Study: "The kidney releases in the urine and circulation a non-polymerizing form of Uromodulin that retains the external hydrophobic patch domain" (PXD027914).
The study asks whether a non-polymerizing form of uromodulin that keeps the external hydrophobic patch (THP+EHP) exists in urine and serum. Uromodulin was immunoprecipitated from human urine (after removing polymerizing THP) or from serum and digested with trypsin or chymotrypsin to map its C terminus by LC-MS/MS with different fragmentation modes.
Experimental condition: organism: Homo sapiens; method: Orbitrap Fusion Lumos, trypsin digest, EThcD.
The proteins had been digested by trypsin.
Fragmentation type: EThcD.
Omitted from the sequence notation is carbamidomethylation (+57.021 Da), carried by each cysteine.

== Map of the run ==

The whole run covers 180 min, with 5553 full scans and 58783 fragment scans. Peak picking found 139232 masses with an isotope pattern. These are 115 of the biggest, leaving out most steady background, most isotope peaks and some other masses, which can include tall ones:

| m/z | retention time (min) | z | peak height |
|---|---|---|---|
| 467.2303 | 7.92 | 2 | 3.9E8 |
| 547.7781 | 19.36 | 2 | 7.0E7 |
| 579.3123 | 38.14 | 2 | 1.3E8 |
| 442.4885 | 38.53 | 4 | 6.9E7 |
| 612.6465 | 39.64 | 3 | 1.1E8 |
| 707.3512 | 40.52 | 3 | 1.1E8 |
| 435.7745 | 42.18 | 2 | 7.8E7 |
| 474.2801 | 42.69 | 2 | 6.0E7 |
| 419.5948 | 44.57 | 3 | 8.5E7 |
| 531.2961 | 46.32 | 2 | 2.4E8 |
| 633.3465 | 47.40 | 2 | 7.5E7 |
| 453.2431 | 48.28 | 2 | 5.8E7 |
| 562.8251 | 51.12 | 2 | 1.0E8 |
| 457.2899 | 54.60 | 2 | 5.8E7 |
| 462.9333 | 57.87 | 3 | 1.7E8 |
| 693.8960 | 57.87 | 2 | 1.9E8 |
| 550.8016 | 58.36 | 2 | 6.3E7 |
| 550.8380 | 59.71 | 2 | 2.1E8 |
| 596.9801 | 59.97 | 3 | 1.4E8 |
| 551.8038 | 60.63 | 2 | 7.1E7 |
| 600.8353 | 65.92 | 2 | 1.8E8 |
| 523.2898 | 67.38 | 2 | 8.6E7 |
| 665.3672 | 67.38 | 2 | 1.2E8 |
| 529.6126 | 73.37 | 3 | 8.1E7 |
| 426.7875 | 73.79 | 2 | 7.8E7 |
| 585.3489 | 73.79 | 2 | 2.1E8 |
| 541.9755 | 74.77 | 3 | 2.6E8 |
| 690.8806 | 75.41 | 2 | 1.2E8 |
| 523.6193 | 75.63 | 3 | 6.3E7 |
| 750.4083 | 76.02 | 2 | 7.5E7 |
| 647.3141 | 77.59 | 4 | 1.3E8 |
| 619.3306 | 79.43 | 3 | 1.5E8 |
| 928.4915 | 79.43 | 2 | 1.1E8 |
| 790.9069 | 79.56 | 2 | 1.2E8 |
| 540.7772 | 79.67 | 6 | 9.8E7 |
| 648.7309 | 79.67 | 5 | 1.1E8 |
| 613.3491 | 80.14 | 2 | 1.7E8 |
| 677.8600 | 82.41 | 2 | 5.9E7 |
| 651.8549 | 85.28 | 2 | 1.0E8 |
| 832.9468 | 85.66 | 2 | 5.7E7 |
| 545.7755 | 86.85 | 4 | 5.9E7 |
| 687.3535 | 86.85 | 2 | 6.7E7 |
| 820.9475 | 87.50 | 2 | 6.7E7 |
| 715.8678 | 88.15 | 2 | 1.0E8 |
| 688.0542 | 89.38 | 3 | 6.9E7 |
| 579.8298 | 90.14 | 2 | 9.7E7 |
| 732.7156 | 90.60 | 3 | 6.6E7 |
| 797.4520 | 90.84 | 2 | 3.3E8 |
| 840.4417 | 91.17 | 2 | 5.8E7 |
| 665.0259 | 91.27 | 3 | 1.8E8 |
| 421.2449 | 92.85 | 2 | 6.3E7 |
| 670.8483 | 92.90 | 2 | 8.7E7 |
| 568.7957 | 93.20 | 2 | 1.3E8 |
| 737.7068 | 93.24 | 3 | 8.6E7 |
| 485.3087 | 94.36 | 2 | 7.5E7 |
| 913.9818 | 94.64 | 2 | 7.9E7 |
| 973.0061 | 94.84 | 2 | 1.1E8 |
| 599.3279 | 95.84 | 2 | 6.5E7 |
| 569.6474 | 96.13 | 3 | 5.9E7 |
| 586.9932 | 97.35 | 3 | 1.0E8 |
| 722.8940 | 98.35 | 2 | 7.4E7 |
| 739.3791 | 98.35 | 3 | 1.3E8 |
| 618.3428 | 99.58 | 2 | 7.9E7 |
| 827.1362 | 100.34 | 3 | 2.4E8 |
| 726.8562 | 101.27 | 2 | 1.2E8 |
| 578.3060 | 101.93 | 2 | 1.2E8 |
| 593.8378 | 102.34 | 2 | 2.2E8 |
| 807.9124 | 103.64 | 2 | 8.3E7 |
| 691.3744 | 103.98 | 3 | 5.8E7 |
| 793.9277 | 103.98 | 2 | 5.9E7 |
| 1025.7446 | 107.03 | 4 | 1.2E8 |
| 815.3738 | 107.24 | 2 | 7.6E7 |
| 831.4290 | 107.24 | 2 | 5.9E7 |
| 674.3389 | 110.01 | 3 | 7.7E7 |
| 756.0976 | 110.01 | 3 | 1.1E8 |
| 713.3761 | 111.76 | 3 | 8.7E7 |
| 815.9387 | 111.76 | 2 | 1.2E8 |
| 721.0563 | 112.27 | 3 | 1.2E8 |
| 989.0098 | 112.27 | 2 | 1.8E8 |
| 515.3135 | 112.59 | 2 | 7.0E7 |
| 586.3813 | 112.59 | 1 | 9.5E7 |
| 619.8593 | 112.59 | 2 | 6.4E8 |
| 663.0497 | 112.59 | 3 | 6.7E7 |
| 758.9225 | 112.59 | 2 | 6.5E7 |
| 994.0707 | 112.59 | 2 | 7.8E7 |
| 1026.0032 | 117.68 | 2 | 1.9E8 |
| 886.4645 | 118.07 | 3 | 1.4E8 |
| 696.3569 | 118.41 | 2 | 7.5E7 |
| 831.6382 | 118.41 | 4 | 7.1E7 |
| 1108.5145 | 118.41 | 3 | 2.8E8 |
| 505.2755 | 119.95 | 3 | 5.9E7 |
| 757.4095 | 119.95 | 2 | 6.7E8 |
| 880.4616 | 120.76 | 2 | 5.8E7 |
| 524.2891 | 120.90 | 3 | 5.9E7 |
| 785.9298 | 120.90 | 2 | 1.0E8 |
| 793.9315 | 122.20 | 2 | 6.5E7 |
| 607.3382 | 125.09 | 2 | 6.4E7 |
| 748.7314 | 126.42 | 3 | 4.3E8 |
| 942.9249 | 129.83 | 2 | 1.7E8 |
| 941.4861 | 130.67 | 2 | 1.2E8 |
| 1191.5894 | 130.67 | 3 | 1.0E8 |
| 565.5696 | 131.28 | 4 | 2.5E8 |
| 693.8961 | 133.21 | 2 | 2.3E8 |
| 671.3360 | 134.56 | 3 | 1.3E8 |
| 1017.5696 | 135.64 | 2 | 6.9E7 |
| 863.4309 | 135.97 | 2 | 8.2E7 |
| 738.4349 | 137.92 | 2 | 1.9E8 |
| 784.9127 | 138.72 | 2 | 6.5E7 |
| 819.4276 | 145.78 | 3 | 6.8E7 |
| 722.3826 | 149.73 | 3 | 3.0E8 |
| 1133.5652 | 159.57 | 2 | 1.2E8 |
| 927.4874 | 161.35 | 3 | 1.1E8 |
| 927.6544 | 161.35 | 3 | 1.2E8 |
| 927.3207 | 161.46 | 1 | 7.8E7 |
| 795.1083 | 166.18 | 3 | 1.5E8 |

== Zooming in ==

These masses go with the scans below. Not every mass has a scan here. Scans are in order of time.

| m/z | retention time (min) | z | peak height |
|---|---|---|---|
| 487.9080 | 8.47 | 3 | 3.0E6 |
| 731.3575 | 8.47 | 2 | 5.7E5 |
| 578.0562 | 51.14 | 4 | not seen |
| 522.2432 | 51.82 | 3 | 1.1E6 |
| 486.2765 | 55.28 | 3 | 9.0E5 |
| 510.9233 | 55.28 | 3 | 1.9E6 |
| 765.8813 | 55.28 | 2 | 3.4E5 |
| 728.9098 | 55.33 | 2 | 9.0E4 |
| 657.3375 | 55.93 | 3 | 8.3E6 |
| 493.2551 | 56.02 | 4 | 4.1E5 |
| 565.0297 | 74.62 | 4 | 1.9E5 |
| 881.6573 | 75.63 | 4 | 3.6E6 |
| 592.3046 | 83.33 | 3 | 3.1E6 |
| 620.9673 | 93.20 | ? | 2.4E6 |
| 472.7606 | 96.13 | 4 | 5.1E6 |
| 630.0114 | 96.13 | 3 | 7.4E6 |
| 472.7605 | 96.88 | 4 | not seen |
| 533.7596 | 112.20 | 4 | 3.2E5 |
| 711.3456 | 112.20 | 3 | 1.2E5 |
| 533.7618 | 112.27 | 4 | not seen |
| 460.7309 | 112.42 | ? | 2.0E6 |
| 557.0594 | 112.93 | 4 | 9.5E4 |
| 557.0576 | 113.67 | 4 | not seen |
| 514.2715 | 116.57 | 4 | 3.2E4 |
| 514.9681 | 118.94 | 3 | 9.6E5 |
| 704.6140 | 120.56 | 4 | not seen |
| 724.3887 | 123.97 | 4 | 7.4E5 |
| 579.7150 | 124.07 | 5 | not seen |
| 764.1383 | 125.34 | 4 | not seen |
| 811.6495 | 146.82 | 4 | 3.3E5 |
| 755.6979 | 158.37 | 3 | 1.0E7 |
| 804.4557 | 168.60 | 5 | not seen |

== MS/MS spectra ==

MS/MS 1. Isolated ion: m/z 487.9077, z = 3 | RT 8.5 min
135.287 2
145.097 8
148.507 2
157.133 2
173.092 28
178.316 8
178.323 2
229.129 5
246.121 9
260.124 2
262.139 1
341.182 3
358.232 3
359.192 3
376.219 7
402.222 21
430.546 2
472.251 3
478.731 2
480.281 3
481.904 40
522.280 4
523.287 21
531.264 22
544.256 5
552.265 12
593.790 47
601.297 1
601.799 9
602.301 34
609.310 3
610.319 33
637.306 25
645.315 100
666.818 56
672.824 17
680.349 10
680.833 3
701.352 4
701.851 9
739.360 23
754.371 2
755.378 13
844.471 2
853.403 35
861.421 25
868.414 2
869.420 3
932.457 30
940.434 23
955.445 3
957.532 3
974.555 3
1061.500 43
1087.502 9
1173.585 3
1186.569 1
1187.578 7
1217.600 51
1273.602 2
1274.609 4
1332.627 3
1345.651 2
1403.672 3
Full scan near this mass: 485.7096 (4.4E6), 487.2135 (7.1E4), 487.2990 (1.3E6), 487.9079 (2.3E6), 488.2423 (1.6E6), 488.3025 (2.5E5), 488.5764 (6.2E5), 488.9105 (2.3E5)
Matches:
* TASVFSNHAERDK, secure
Peak assignments: y11++ 645.315, c12++ 666.818, c11 1217.600, z10++ 593.790, c10 1061.500, prec-H2O+++ 481.904, z7 853.403, z5 602.301, c6 610.319, c9 932.457, b2 173.092, z11++ 637.306, c8 861.421, z6 739.360, z8 940.434, z4 531.264, c5 523.287, z3 402.222, z12++ 672.824, y6 755.378, y9++ 552.265, z9 1087.502, z2 246.121, y10++ 601.799, a2 145.097, c4 376.219, z10+H 1187.578, z9++ 544.256, c5-H 522.280, z11+H 1274.609, c12 1332.627, c11++ 609.310, b4-H2O 341.182, b4 359.192, y12++ 680.833, y7 869.420, y11+++ 430.546, z12+H 1345.651, b3 260.124, y8++ 478.731, z11 1273.602, z10 1186.569, y2 262.139, y5-NH3 601.297

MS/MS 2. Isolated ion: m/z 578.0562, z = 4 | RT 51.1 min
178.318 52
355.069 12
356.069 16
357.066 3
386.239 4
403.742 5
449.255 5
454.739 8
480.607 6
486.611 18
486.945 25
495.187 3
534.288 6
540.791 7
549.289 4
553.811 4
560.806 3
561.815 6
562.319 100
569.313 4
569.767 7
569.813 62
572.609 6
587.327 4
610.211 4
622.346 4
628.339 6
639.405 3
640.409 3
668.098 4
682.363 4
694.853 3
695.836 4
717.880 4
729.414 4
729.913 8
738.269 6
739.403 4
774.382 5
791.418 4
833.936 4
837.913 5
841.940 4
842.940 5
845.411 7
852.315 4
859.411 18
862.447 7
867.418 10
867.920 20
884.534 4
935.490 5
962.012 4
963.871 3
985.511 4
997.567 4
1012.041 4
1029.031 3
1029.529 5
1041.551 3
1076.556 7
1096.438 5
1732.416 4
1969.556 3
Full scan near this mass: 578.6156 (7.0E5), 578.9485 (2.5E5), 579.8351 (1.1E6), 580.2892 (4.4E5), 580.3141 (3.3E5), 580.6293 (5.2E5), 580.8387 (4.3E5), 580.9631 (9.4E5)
Matches:
* HVSTSVTFAHSLERPGVVTER, secure
Peak assignments: y10-NH3++ 569.813, c16++ 862.447, c20++ 1076.556, c6 628.339, z8++ 449.255, z19++ isotope 1029.529, y7-H2O 739.403, z12++ 682.363, c19++ 1012.041, z13++ 717.880, z18++ 985.511, c15++ 833.936, z14++ 791.418, z15++ 841.940, z5 587.327, z19++ 1029.031

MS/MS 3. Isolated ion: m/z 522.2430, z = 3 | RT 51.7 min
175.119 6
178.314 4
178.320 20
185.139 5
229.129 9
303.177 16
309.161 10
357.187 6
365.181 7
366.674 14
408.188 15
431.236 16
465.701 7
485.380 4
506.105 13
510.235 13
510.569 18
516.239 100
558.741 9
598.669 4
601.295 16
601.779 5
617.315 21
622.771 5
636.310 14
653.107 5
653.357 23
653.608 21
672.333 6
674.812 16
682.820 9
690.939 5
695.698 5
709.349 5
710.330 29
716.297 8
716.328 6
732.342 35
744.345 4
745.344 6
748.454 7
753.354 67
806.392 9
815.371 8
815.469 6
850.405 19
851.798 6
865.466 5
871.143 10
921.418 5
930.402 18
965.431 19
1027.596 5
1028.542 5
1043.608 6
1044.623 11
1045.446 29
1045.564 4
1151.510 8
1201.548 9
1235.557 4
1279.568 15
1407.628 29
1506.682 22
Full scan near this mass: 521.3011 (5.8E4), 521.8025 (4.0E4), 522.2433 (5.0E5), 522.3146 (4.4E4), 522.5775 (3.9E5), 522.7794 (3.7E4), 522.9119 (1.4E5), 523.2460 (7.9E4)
Matches:
* EAFRDDVDWQQR, secure
Peak assignments: prec-H2O+++ 516.239, y5 732.342, z11++ 710.330, c11 1407.628, z8 1045.446, y4 617.315, c8 965.431, c7 850.405, y2 303.177, z10++ 674.812, y3 431.236, z4 601.295, b7-H2O++ 408.188, c10 1279.568, c5 636.310, y5++ 366.674, y4++ 309.161, b9-H2O++ 558.741, y10++ 682.820, z9 1201.548, c9 1151.510, b7-H2O 815.371, b6-H2O 716.297, b8-H2O++ 465.701, c3 365.181, y1 175.119, z5 716.328, b10-H2O++ 622.771

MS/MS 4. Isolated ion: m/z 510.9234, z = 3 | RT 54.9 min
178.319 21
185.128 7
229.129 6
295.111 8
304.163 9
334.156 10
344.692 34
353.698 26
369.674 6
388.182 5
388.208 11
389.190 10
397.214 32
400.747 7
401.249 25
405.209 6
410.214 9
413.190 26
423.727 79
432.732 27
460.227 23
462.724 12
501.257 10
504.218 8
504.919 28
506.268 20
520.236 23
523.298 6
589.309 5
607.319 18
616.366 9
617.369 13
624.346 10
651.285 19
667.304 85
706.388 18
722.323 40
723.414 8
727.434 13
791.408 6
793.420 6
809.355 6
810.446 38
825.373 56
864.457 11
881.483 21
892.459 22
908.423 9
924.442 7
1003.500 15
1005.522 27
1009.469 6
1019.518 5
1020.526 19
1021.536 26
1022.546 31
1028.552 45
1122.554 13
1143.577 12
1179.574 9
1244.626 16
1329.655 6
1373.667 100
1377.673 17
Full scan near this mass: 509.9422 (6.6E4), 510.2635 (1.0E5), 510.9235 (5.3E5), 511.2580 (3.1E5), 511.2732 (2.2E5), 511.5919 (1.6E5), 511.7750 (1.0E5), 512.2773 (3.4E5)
Matches:
* HTPGITVSAFDTER, secure
Peak assignments: c13 1373.667, y5 667.304, b9-H2O++ 423.727, y7 825.373, c10 1028.552, z6 722.323, c8 810.446, b7-H2O++ 344.692, b8++ 397.214, prec-H2O+++ 504.919, b9++ 432.732, y7++ 413.190, b7++ 353.698, y4 520.236, c9 881.483, b5 506.268, z5 651.285, b6 607.319, b7 706.388, z13 1377.673, c12 1244.626, z10 1122.554, c11 1143.577, y8++ 462.724, b8-H2O++ 388.208, b9 864.457, c6 624.346, z3 389.190, y5++ 334.156, y2 304.163, z11 1179.574, z8 908.423, c4 410.214, z4 504.218, c7 723.414, y8 924.442, b8 793.420, c5 523.298, z7 809.355, z9 1009.469, y3 405.209, y6++ 369.674, b6-H2O 589.309, y3-NH3 388.182

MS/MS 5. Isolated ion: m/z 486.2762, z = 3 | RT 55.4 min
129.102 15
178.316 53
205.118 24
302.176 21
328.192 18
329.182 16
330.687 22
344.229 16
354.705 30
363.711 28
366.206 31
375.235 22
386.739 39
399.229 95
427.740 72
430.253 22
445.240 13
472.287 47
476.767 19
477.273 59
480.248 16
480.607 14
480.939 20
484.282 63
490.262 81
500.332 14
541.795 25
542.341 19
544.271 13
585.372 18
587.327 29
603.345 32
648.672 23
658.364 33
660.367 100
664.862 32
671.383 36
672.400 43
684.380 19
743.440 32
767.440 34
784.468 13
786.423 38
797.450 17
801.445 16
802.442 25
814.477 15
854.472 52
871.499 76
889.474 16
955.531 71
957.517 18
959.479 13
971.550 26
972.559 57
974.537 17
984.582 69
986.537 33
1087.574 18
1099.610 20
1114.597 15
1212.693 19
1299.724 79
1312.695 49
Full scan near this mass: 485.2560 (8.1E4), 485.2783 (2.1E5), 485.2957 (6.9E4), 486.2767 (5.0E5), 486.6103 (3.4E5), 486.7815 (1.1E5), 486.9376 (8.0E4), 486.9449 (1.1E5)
Matches:
* KTPQISAAGLDISR, secure
Peak assignments: y6 660.367, b8++ 399.229, y4 490.262, c13 1299.724, c9 871.499, b9++ 427.740, c10 984.582, b10++ 484.282, b9 854.472, z13 1312.695, c4 472.287, c6 672.400, z8 786.423, z10 986.537, c7 743.440, y5 603.345, y13++ 664.862, y7++ 366.206, b7-H2O++ 354.705, z5 587.327, b7++ 363.711, b11++ 541.795, y8 802.442, y3 375.235, y6++ 330.687, y5++ 302.176, c11 1099.610, c12 1212.693, c5 585.372, b6++ 328.192, b8 797.450, y9 889.474, internal-QIS 329.182, c3 344.229, c8 814.477, z11 1114.597, y9++ 445.240

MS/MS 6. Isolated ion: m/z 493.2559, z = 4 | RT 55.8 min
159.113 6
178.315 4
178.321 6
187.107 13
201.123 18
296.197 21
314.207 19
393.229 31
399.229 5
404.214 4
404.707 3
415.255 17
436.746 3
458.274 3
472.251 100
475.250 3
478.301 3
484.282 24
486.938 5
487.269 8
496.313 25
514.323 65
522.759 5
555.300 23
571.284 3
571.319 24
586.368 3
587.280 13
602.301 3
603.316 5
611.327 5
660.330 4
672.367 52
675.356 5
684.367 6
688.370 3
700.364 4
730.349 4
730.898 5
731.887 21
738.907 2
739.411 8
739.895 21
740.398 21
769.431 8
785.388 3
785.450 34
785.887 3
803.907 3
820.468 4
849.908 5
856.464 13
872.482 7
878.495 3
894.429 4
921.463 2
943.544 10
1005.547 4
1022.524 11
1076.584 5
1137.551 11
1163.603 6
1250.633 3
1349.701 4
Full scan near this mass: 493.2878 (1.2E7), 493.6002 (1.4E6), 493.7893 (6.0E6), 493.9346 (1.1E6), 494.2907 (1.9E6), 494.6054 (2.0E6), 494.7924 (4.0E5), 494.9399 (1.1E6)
Matches:
* RVEADLLEYGSVEQHPK, probable
Peak assignments: y10++ 587.280, c10 1163.603, b6 684.367, b7++ 399.229, y9++ 522.759, c12++ 675.356, z15++ 849.908, c12 1349.701, y12++ 700.364, z7++ 404.707, b5 571.284, c14++ 803.907, z14++ isotope 785.887, c11 1250.633, z14++ 785.388
Apparently also in the isolation window: LSITVPAER (2+, m/z 493.29): b2 201.123, b3 314.207, b4 415.255, y4 472.251, b5 514.323, y5 571.319, y6 672.367, y7 785.450, y8 872.482

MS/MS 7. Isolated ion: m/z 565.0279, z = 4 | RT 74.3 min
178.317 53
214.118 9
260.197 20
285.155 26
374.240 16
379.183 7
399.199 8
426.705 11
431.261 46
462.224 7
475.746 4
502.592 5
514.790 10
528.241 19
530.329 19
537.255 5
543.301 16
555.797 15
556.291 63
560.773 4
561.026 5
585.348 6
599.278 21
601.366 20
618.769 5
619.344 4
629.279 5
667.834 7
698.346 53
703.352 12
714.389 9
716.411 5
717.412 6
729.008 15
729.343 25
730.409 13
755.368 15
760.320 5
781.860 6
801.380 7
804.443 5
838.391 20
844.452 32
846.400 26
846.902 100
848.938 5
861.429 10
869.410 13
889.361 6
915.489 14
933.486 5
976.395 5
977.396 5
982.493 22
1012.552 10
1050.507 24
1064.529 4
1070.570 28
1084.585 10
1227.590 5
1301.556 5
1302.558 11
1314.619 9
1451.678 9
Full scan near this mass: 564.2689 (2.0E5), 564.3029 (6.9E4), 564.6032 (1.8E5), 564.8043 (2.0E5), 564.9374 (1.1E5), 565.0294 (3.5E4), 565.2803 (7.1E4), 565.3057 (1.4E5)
Matches: no confident match

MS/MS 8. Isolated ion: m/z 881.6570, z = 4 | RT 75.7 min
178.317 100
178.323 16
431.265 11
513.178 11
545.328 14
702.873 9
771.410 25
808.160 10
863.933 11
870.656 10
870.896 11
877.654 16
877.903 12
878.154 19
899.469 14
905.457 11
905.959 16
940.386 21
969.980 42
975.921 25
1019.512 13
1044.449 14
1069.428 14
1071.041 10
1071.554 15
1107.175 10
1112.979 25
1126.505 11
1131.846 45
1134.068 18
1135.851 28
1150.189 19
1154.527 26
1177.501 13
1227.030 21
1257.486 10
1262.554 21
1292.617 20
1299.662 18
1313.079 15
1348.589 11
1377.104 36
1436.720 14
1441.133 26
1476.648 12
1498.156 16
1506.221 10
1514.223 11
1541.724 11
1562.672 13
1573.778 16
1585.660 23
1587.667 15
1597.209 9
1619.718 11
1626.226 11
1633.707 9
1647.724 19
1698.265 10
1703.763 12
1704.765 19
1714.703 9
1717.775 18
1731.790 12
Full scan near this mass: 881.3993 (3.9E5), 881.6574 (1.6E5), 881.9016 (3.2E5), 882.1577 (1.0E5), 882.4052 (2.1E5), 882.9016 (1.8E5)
Matches:
* TSM(ox)CNALEEM(ox)GLTVEVHHHEVATAGQNEIGVK, probable
Peak assignments: z18++ 969.980, z7 771.410, c8 940.386, y24-NH3++ 1292.617, z13 1299.662, z17++ isotope 905.959, z15 1573.778, z11 1071.554, c9 1069.428, y5 545.328, z14 1436.720, z9 899.469, z19++ 1019.512, z31++ 1703.763, c4 513.178, b31+++ 1126.505, z17++ 905.457, c29++ 1619.718, y16++ 863.933, z30+++ 1107.175, y28-NH3++ 1506.221

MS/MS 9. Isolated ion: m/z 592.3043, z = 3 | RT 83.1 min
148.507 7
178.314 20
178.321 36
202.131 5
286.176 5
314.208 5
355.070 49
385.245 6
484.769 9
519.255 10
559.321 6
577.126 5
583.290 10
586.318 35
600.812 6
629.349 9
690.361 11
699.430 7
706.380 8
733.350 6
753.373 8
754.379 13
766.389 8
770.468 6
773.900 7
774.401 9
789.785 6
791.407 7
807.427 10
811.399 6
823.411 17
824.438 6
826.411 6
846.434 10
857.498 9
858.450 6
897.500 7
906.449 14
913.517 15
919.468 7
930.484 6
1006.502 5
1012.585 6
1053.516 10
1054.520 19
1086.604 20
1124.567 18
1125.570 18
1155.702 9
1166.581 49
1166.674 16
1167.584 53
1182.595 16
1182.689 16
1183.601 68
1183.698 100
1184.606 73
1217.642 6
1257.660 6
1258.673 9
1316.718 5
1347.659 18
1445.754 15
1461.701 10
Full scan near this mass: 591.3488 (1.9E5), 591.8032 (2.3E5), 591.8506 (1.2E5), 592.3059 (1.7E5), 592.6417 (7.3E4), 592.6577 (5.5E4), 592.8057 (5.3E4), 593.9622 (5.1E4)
Matches:
* IDSWDVLM(ox)KPENIAK, secure
Peak assignments: c11 1347.659, c14++ 823.411, c4 519.255, c7 846.434, c12 1461.701, y13++ isotope 774.401, z11+H 1258.673, y13++ 773.900, b7-H2O 811.399, z8 930.484, z11 1257.660, c6 733.350, z2 202.131, y3-NH3 314.208

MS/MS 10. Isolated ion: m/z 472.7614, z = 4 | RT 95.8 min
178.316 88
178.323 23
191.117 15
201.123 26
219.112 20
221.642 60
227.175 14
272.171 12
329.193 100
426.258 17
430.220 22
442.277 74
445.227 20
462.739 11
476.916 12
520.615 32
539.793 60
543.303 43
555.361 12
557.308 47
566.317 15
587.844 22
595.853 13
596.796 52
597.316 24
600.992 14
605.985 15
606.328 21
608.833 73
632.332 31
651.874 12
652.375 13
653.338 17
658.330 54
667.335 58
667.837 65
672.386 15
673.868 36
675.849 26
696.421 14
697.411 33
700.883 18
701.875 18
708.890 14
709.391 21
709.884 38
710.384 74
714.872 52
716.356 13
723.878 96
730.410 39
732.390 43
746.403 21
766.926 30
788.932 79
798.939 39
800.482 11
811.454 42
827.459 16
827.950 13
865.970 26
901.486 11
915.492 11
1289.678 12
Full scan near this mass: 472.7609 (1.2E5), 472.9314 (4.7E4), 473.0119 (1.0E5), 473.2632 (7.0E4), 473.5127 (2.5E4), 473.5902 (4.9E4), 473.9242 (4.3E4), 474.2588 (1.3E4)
Matches:
* AFGHLDGLLHNASIIGPR, secure
Peak assignments: y3 329.193, b14++ 723.878, c15++ 788.932, y4 442.277, b13++ isotope 667.837, c10++ 539.793, y4++ 221.642, b13++ 667.335, c6 658.330, b14-H2O++ 714.872, y16+++ 557.308, c5 543.303, c14++ 732.390, z8 811.454, z14++ 730.410, z15++ 798.939, z13++ 673.868, z7 697.411, b15+++ 520.615, c12++ 632.332, internal-SI 201.123, c17++ 865.970, c13++ 675.849, c4 430.220, z11++ 587.844, y17+++ 606.328, b13+++ 445.227, b2 219.112, z4 426.258, a2 191.117, z17+++ 600.992, internal-LL 227.175, y11++ 595.853, y2 272.171, y5 555.361

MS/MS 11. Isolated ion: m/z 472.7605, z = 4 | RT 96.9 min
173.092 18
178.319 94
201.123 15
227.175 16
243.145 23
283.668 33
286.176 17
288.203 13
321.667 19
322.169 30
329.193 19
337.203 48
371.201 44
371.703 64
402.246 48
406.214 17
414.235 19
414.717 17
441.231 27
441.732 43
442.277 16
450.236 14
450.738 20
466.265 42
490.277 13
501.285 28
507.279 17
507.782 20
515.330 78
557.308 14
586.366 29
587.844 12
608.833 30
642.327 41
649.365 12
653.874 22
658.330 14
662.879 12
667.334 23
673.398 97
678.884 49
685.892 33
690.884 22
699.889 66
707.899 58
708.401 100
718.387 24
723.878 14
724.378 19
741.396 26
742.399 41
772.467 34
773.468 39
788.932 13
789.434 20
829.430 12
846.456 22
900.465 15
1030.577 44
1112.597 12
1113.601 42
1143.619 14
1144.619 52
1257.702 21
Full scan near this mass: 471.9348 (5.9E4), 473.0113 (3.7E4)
The same precursor as scan 10. Recurring here: scan 10's b13++, b14++, c6, c15++, y3, y4, y16+++ and z11++.
Matches:
* AFGHLDGLLHNASIIGPR, probable
Peak assignments: b13++ 667.334, c15++ isotope 789.434, b14++ isotope 724.378, y3 329.193, c8++ 414.717, y4 442.277, y16+++ 557.308, b14++ 723.878, c6 658.330, c15++ 788.932, z11++ 587.844

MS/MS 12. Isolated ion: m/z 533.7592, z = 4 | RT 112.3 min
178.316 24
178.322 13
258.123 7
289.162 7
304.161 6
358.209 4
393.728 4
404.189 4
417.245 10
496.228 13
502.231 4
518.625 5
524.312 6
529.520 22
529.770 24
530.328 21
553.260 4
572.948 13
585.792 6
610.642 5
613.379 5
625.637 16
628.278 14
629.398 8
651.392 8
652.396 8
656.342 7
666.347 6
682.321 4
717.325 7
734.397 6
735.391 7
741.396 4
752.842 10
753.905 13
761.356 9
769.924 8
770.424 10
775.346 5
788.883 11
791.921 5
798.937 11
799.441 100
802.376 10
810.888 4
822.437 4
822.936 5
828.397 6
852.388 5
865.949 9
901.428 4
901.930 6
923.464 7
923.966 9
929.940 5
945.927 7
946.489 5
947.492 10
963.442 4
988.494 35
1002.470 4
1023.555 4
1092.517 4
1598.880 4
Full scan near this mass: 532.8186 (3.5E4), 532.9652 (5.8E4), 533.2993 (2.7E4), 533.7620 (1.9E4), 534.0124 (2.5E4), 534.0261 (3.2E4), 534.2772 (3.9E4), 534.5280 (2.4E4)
Matches:
* AWGFFHAESGAHPFSGWLK, probable
Peak assignments: y17+++ 625.637, b2 258.123, z11++ 585.792, z16++ isotope 901.930, c16++ 852.388, z17++ 929.940, c8 963.442, z16++ 901.428, z18+++ 682.321

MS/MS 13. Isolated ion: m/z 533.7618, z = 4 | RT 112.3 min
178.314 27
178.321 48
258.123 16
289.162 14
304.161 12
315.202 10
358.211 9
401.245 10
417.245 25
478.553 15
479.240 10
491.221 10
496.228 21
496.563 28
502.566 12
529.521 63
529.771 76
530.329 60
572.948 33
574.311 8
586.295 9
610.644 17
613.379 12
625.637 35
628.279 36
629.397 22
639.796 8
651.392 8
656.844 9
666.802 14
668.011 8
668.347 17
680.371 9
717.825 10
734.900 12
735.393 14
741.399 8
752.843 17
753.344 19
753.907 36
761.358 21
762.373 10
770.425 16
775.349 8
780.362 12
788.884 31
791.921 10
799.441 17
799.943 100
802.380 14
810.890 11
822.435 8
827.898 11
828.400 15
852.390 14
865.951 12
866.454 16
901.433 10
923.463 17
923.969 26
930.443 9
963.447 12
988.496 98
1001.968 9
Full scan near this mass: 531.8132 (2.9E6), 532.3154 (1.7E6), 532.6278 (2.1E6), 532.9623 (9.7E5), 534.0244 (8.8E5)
The same precursor as scan 12 and at about the same time. Recurring here: scan 12's b2, c8, c16++, y17+++ and z16++.
Matches:
* AWGFFHAESGAHPFSGWLK, probable
Peak assignments: y17+++ 625.637, b2 258.123, z15++ isotope 828.400, c16++ 852.390, c8 963.447, c14++ 780.362, z15++ 827.898, y14++ 762.373, z16++ 901.433, c4 479.240, c18++ 1001.968, z5 574.311

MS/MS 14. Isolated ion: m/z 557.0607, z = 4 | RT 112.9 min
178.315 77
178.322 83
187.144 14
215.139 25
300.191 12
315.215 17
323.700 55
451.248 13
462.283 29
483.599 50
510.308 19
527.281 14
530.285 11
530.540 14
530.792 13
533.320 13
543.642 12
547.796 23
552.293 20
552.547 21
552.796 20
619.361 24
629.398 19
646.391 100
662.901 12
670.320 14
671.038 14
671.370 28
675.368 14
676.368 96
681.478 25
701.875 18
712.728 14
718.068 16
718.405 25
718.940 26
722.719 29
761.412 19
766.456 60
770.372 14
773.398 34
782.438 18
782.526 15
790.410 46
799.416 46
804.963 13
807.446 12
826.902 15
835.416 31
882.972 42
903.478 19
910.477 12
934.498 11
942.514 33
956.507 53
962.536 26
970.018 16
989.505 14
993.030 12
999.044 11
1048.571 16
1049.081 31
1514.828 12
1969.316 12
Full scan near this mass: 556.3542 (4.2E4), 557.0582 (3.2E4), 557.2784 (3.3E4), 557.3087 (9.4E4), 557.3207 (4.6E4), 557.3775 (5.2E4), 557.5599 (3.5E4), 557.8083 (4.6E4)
Matches:
* TLGQVLHRPAFMPMPAFALK, secure
Peak assignments: y6 646.391, b12++ 676.368, c7 766.456, y6++ 323.700, c17++ 956.507, b13+++ 483.599, z14++ 799.416, b14++ 790.410, c16++ 882.972, c19++ isotope 1049.081, z4 462.283, b2 215.139, c11++ 619.361, prec-NH3++++ 552.796, c6 629.398, c9++ 510.308, z7 761.412, z3 315.215, c19++ 1048.571, b14+++ 527.281, z9 989.505, a2 187.144, z5 533.320, b12+++ 451.248

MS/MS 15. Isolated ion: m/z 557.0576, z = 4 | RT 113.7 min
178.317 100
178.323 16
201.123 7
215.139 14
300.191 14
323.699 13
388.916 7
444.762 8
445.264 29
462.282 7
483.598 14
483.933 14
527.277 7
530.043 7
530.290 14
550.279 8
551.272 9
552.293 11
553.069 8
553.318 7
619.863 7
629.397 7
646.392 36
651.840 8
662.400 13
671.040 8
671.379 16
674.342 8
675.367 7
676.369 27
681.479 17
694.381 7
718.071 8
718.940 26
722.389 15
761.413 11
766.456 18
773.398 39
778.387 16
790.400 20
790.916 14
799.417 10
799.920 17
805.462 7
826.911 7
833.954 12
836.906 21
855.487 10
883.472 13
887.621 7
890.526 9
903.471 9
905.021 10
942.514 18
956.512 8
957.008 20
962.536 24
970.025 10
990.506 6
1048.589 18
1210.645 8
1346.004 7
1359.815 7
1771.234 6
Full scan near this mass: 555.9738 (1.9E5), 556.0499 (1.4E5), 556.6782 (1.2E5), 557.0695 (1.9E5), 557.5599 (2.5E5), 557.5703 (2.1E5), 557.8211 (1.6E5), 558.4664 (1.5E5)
The same precursor as scan 14. Recurring here: that scan's c6, c7, c17++, y6, y6++, z4, z7 and z14++.
Matches:
* TLGQVLHRPAFMPMPAFALK, probable
Peak assignments: y6 646.392, b12++ 676.369, c7 766.456, z14++ isotope 799.920, b2 215.139, b13+++ isotope 483.933, b13+++ 483.598, y6++ 323.699, z7 761.413, z14++ 799.417, c17++ 956.512, c6 629.397, z4 462.282, b14+++ 527.277

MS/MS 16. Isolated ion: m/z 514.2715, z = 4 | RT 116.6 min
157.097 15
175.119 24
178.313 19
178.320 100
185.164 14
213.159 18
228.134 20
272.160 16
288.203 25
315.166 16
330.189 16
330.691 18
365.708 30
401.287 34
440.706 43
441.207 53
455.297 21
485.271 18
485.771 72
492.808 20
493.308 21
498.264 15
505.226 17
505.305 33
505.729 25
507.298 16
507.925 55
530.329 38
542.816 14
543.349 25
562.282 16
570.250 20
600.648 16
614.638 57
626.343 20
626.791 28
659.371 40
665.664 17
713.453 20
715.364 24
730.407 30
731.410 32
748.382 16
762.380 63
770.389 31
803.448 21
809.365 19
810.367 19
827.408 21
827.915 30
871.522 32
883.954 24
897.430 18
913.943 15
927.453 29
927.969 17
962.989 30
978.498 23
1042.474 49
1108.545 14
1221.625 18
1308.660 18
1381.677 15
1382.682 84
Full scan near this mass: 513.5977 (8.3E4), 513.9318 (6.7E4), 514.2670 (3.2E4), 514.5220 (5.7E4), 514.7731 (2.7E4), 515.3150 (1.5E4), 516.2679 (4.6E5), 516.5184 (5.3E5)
Matches:
* LVAMHGWDDLIFTHISAK, probable
Peak assignments: y16+++ 614.638, c9 1042.474, c14++ isotope 827.915, c17++ 962.989, c8 927.453, c15++ 883.954, z12++ 715.364, c14++ 827.408, c6 626.343, b2 213.159, z9++ 507.298, a2 185.164

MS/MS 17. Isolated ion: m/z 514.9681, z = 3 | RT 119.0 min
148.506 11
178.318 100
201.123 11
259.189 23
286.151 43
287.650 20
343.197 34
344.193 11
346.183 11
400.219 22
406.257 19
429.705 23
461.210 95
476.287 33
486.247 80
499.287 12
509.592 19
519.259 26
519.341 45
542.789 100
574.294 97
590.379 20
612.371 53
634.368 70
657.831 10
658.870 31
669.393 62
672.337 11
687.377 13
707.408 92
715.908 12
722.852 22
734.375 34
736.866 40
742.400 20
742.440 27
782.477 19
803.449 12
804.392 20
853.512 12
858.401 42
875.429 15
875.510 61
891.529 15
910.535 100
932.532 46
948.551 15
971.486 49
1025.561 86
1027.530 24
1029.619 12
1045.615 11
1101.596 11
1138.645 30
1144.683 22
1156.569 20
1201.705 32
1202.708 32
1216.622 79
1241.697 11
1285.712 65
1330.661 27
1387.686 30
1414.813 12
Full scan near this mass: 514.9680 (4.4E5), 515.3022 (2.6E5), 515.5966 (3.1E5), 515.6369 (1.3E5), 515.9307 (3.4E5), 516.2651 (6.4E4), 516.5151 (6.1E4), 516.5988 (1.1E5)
Matches:
* LPDGVIGIAGDLFKK, secure
Peak assignments: c10 910.535, y6 707.408, c11 1025.561, z5 634.368, c13 1285.712, c7 669.393, z8 875.510, c6 612.371, z9 932.532, z4 519.341, c3 343.197, z12+H 1202.708, z12 1201.705, z13++ 658.870, c12 1138.645, z2 259.189, z11 1144.683, c4 400.219, z3 406.257, c8 782.477, y8 891.529, y9 948.551, c9 853.512, c5 499.287, z10 1045.615
Apparently also in the isolation window: MLQEAVDALLDNGR (3+, m/z 515.60): y3 346.183, y4 461.210, y5 574.294, b6 672.337, y6 687.377, b8 858.401, b9 971.486

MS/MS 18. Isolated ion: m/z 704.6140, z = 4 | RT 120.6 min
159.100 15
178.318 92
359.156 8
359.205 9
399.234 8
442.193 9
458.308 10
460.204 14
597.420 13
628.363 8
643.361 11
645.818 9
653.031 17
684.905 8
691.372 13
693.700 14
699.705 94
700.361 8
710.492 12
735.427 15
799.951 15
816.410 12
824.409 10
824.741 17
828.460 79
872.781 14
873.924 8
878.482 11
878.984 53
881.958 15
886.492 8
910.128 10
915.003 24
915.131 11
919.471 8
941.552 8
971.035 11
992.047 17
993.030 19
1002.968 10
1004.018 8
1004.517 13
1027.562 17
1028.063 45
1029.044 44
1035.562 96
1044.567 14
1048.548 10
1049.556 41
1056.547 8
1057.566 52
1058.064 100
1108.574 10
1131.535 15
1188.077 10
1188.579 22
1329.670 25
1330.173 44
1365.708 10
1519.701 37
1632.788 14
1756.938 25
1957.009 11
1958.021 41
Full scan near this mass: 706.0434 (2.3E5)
Matches:
* AQFFELGAVQKEEHDEEGISLLAVR, probable
Peak assignments: c24++ isotope 1330.173, c24++ 1329.670, c21++ isotope 1188.579, b22+++ isotope 824.741, c20++ 1131.535, z1 159.100, y23+++ 872.781, z18++ isotope 1004.517, c14++ 816.410, y4 458.308, z24+++ 910.128, c10 1108.574, c17++ 1002.968, c21++ 1188.077, b22+++ 824.409, c12 1365.708, z18++ 1004.018, z9 941.552, prec-NH3++++ 700.361, c15++ 873.924

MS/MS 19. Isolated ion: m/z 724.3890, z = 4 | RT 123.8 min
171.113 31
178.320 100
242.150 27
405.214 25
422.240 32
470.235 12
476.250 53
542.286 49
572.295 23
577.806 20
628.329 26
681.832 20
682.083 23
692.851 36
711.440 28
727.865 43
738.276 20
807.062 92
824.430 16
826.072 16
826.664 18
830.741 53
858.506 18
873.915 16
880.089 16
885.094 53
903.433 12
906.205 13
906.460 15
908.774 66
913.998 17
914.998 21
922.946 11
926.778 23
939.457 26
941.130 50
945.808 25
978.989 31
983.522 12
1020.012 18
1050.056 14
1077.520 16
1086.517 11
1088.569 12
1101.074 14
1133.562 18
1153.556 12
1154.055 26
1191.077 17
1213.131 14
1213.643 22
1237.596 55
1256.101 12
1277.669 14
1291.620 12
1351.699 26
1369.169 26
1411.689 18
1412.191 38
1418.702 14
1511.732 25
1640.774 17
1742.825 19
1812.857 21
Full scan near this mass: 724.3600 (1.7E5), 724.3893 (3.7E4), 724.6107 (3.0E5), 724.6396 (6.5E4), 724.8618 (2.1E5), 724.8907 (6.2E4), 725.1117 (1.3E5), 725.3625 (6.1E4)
Matches:
* HDISLLAYHLPLDLHADVGNNVQLAR, uncertain
Peak assignments: b25-H2O++ 1351.699, z22++ 1213.643, z17++ 914.998, c16++ 913.998, c22++ 1213.131, c4 470.235, z18++ 983.522

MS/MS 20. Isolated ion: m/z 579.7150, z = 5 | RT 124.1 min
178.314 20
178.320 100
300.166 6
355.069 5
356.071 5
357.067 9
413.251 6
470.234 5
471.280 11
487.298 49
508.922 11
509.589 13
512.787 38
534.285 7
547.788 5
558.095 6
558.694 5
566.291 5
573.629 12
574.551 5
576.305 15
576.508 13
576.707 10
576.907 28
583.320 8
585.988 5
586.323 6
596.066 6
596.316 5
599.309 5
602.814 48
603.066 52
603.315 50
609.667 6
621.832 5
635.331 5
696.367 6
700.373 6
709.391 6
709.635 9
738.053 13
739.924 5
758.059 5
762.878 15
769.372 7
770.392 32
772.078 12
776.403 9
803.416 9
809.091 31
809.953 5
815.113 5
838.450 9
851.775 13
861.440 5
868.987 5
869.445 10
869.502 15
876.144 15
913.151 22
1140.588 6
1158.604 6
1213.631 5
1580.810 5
Matches:
* HDISLLAYHLPLDLHADVGNNVQLAR, uncertain
Peak assignments: y4 487.298, b21+++ 770.392, c22+++ 809.091, prec-NH3^5 3rd isotope 576.907, c25+++ 913.151, prec-NH3^5 576.305, z24+++ 876.144, c23+++ 851.775, prec-NH3^5 isotope 576.508, c20+++ 738.053, z4 471.280, prec-NH3^5 2nd isotope 576.707, z23+++ 838.450, b22+++ 803.416, c5 583.320, c9++ 534.285, c15+++ isotope 586.323, z11 1140.588, c16+++ 609.667, c14++ 809.953, b5 566.291, c4 470.234, c15+++ 585.988, b11-H2O++ 621.832

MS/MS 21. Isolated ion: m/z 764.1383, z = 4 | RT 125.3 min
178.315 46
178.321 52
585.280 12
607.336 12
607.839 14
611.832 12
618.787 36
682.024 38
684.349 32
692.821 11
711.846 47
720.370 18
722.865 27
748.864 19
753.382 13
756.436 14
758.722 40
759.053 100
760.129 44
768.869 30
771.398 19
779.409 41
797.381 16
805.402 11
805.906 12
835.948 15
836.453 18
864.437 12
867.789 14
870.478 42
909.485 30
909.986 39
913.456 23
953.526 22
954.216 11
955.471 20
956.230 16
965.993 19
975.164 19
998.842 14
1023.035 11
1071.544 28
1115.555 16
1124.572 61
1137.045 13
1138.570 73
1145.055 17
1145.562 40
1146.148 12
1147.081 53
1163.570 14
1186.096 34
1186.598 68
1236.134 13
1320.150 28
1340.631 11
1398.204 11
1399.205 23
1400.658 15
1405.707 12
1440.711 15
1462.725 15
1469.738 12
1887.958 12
Matches:
* DIAMHVAASNPEFLLPSEVSAEAIEREK, secure
Peak assignments: z22++ isotope 1186.598, y14++ 779.409, y16++ isotope 909.986, y18+++ 682.024, b12++ 618.787, z22++ 1186.096, c6 684.349, y16++ 909.485, c25++ 1320.150, z19++ 1071.544, y13++ 722.865, c9 913.456, z14++ 771.398, z17++ 965.993, b14++ 748.864, y15++ isotope 836.453, y15++ 835.948, c27++ 1462.725, c13 1400.658, c22++ 1163.570, b15++ isotope 805.906, c5 585.280, y27++ 1469.738, c26++ 1398.204, b15++ 805.402

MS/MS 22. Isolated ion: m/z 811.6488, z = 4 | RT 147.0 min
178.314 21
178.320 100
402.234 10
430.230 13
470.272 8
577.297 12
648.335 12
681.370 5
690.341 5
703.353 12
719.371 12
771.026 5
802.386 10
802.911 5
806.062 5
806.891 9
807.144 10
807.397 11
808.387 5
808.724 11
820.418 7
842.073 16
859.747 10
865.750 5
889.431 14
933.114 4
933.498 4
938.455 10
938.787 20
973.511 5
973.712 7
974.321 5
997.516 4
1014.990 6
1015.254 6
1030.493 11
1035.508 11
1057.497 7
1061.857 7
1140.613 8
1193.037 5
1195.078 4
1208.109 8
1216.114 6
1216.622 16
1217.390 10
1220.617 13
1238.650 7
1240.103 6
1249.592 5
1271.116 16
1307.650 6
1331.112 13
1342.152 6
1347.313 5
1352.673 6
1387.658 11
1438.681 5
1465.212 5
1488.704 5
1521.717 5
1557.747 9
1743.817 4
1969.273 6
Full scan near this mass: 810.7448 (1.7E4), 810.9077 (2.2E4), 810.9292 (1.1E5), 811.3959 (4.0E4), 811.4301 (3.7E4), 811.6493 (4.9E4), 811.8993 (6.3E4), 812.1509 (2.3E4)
Matches: no reliable match
A peptide near this m/z would explain some peaks: HLTTIYISHGDPDYYFGLDTLTAAFPDAK (4+, m/z 811.40): y4 430.230, y5 577.297, y6 648.335, y7 719.371, y8 820.418, y9 933.498

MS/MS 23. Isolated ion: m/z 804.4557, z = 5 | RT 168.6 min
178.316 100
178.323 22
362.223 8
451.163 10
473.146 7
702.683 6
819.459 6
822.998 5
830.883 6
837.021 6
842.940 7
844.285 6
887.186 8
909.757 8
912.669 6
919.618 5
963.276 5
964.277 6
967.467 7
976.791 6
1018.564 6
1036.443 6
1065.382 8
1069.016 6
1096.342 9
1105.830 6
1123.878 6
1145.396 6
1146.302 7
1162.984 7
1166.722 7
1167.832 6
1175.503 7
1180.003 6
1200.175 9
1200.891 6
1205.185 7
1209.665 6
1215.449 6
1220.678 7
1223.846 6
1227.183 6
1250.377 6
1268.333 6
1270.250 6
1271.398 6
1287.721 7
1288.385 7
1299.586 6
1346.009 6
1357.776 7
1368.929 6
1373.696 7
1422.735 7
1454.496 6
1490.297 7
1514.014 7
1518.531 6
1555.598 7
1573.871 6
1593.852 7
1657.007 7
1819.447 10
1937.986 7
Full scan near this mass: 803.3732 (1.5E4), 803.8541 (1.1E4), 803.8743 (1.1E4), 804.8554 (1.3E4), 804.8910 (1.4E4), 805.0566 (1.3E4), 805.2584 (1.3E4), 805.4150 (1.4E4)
Matches: unidentified

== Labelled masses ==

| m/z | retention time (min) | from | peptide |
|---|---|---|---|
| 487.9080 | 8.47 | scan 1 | TASVFSNHAERDK |
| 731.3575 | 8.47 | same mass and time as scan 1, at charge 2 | TASVFSNHAERDK |
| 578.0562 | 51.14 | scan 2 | HVSTSVTFAHSLERPGVVTER |
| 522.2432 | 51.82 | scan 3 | EAFRDDVDWQQR |
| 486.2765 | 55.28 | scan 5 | KTPQISAAGLDISR |
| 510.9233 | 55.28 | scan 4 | HTPGITVSAFDTER |
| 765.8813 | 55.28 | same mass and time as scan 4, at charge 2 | HTPGITVSAFDTER |
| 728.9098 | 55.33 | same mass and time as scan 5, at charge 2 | KTPQISAAGLDISR |
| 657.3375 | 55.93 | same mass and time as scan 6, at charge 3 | RVEADLLEYGSVEQHPK |
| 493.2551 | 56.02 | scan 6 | RVEADLLEYGSVEQHPK |
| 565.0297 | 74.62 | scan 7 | unknown |
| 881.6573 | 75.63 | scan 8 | TSM(ox)CNALEEM(ox)GLTVEVHHHEVATAGQNEIGVK |
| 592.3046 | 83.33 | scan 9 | IDSWDVLM(ox)KPENIAK |
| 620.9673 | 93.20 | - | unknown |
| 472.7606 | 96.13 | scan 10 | AFGHLDGLLHNASIIGPR |
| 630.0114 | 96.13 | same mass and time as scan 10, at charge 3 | AFGHLDGLLHNASIIGPR |
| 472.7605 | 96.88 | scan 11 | AFGHLDGLLHNASIIGPR |
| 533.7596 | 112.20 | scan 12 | AWGFFHAESGAHPFSGWLK |
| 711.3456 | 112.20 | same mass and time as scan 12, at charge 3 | AWGFFHAESGAHPFSGWLK |
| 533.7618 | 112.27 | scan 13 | AWGFFHAESGAHPFSGWLK |
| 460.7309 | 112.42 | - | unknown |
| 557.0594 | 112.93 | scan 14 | TLGQVLHRPAFMPMPAFALK |
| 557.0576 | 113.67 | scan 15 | TLGQVLHRPAFMPMPAFALK |
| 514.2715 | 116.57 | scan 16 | LVAMHGWDDLIFTHISAK |
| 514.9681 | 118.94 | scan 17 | LPDGVIGIAGDLFKK |
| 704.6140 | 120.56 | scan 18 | AQFFELGAVQKEEHDEEGISLLAVR |
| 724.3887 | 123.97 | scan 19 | HDISLLAYHLPLDLHADVGNNVQLAR (uncertain) |
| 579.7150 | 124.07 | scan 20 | HDISLLAYHLPLDLHADVGNNVQLAR (uncertain) |
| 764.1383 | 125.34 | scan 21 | DIAMHVAASNPEFLLPSEVSAEAIEREK |
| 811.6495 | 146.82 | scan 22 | unknown |
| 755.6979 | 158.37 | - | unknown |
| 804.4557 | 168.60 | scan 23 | unknown |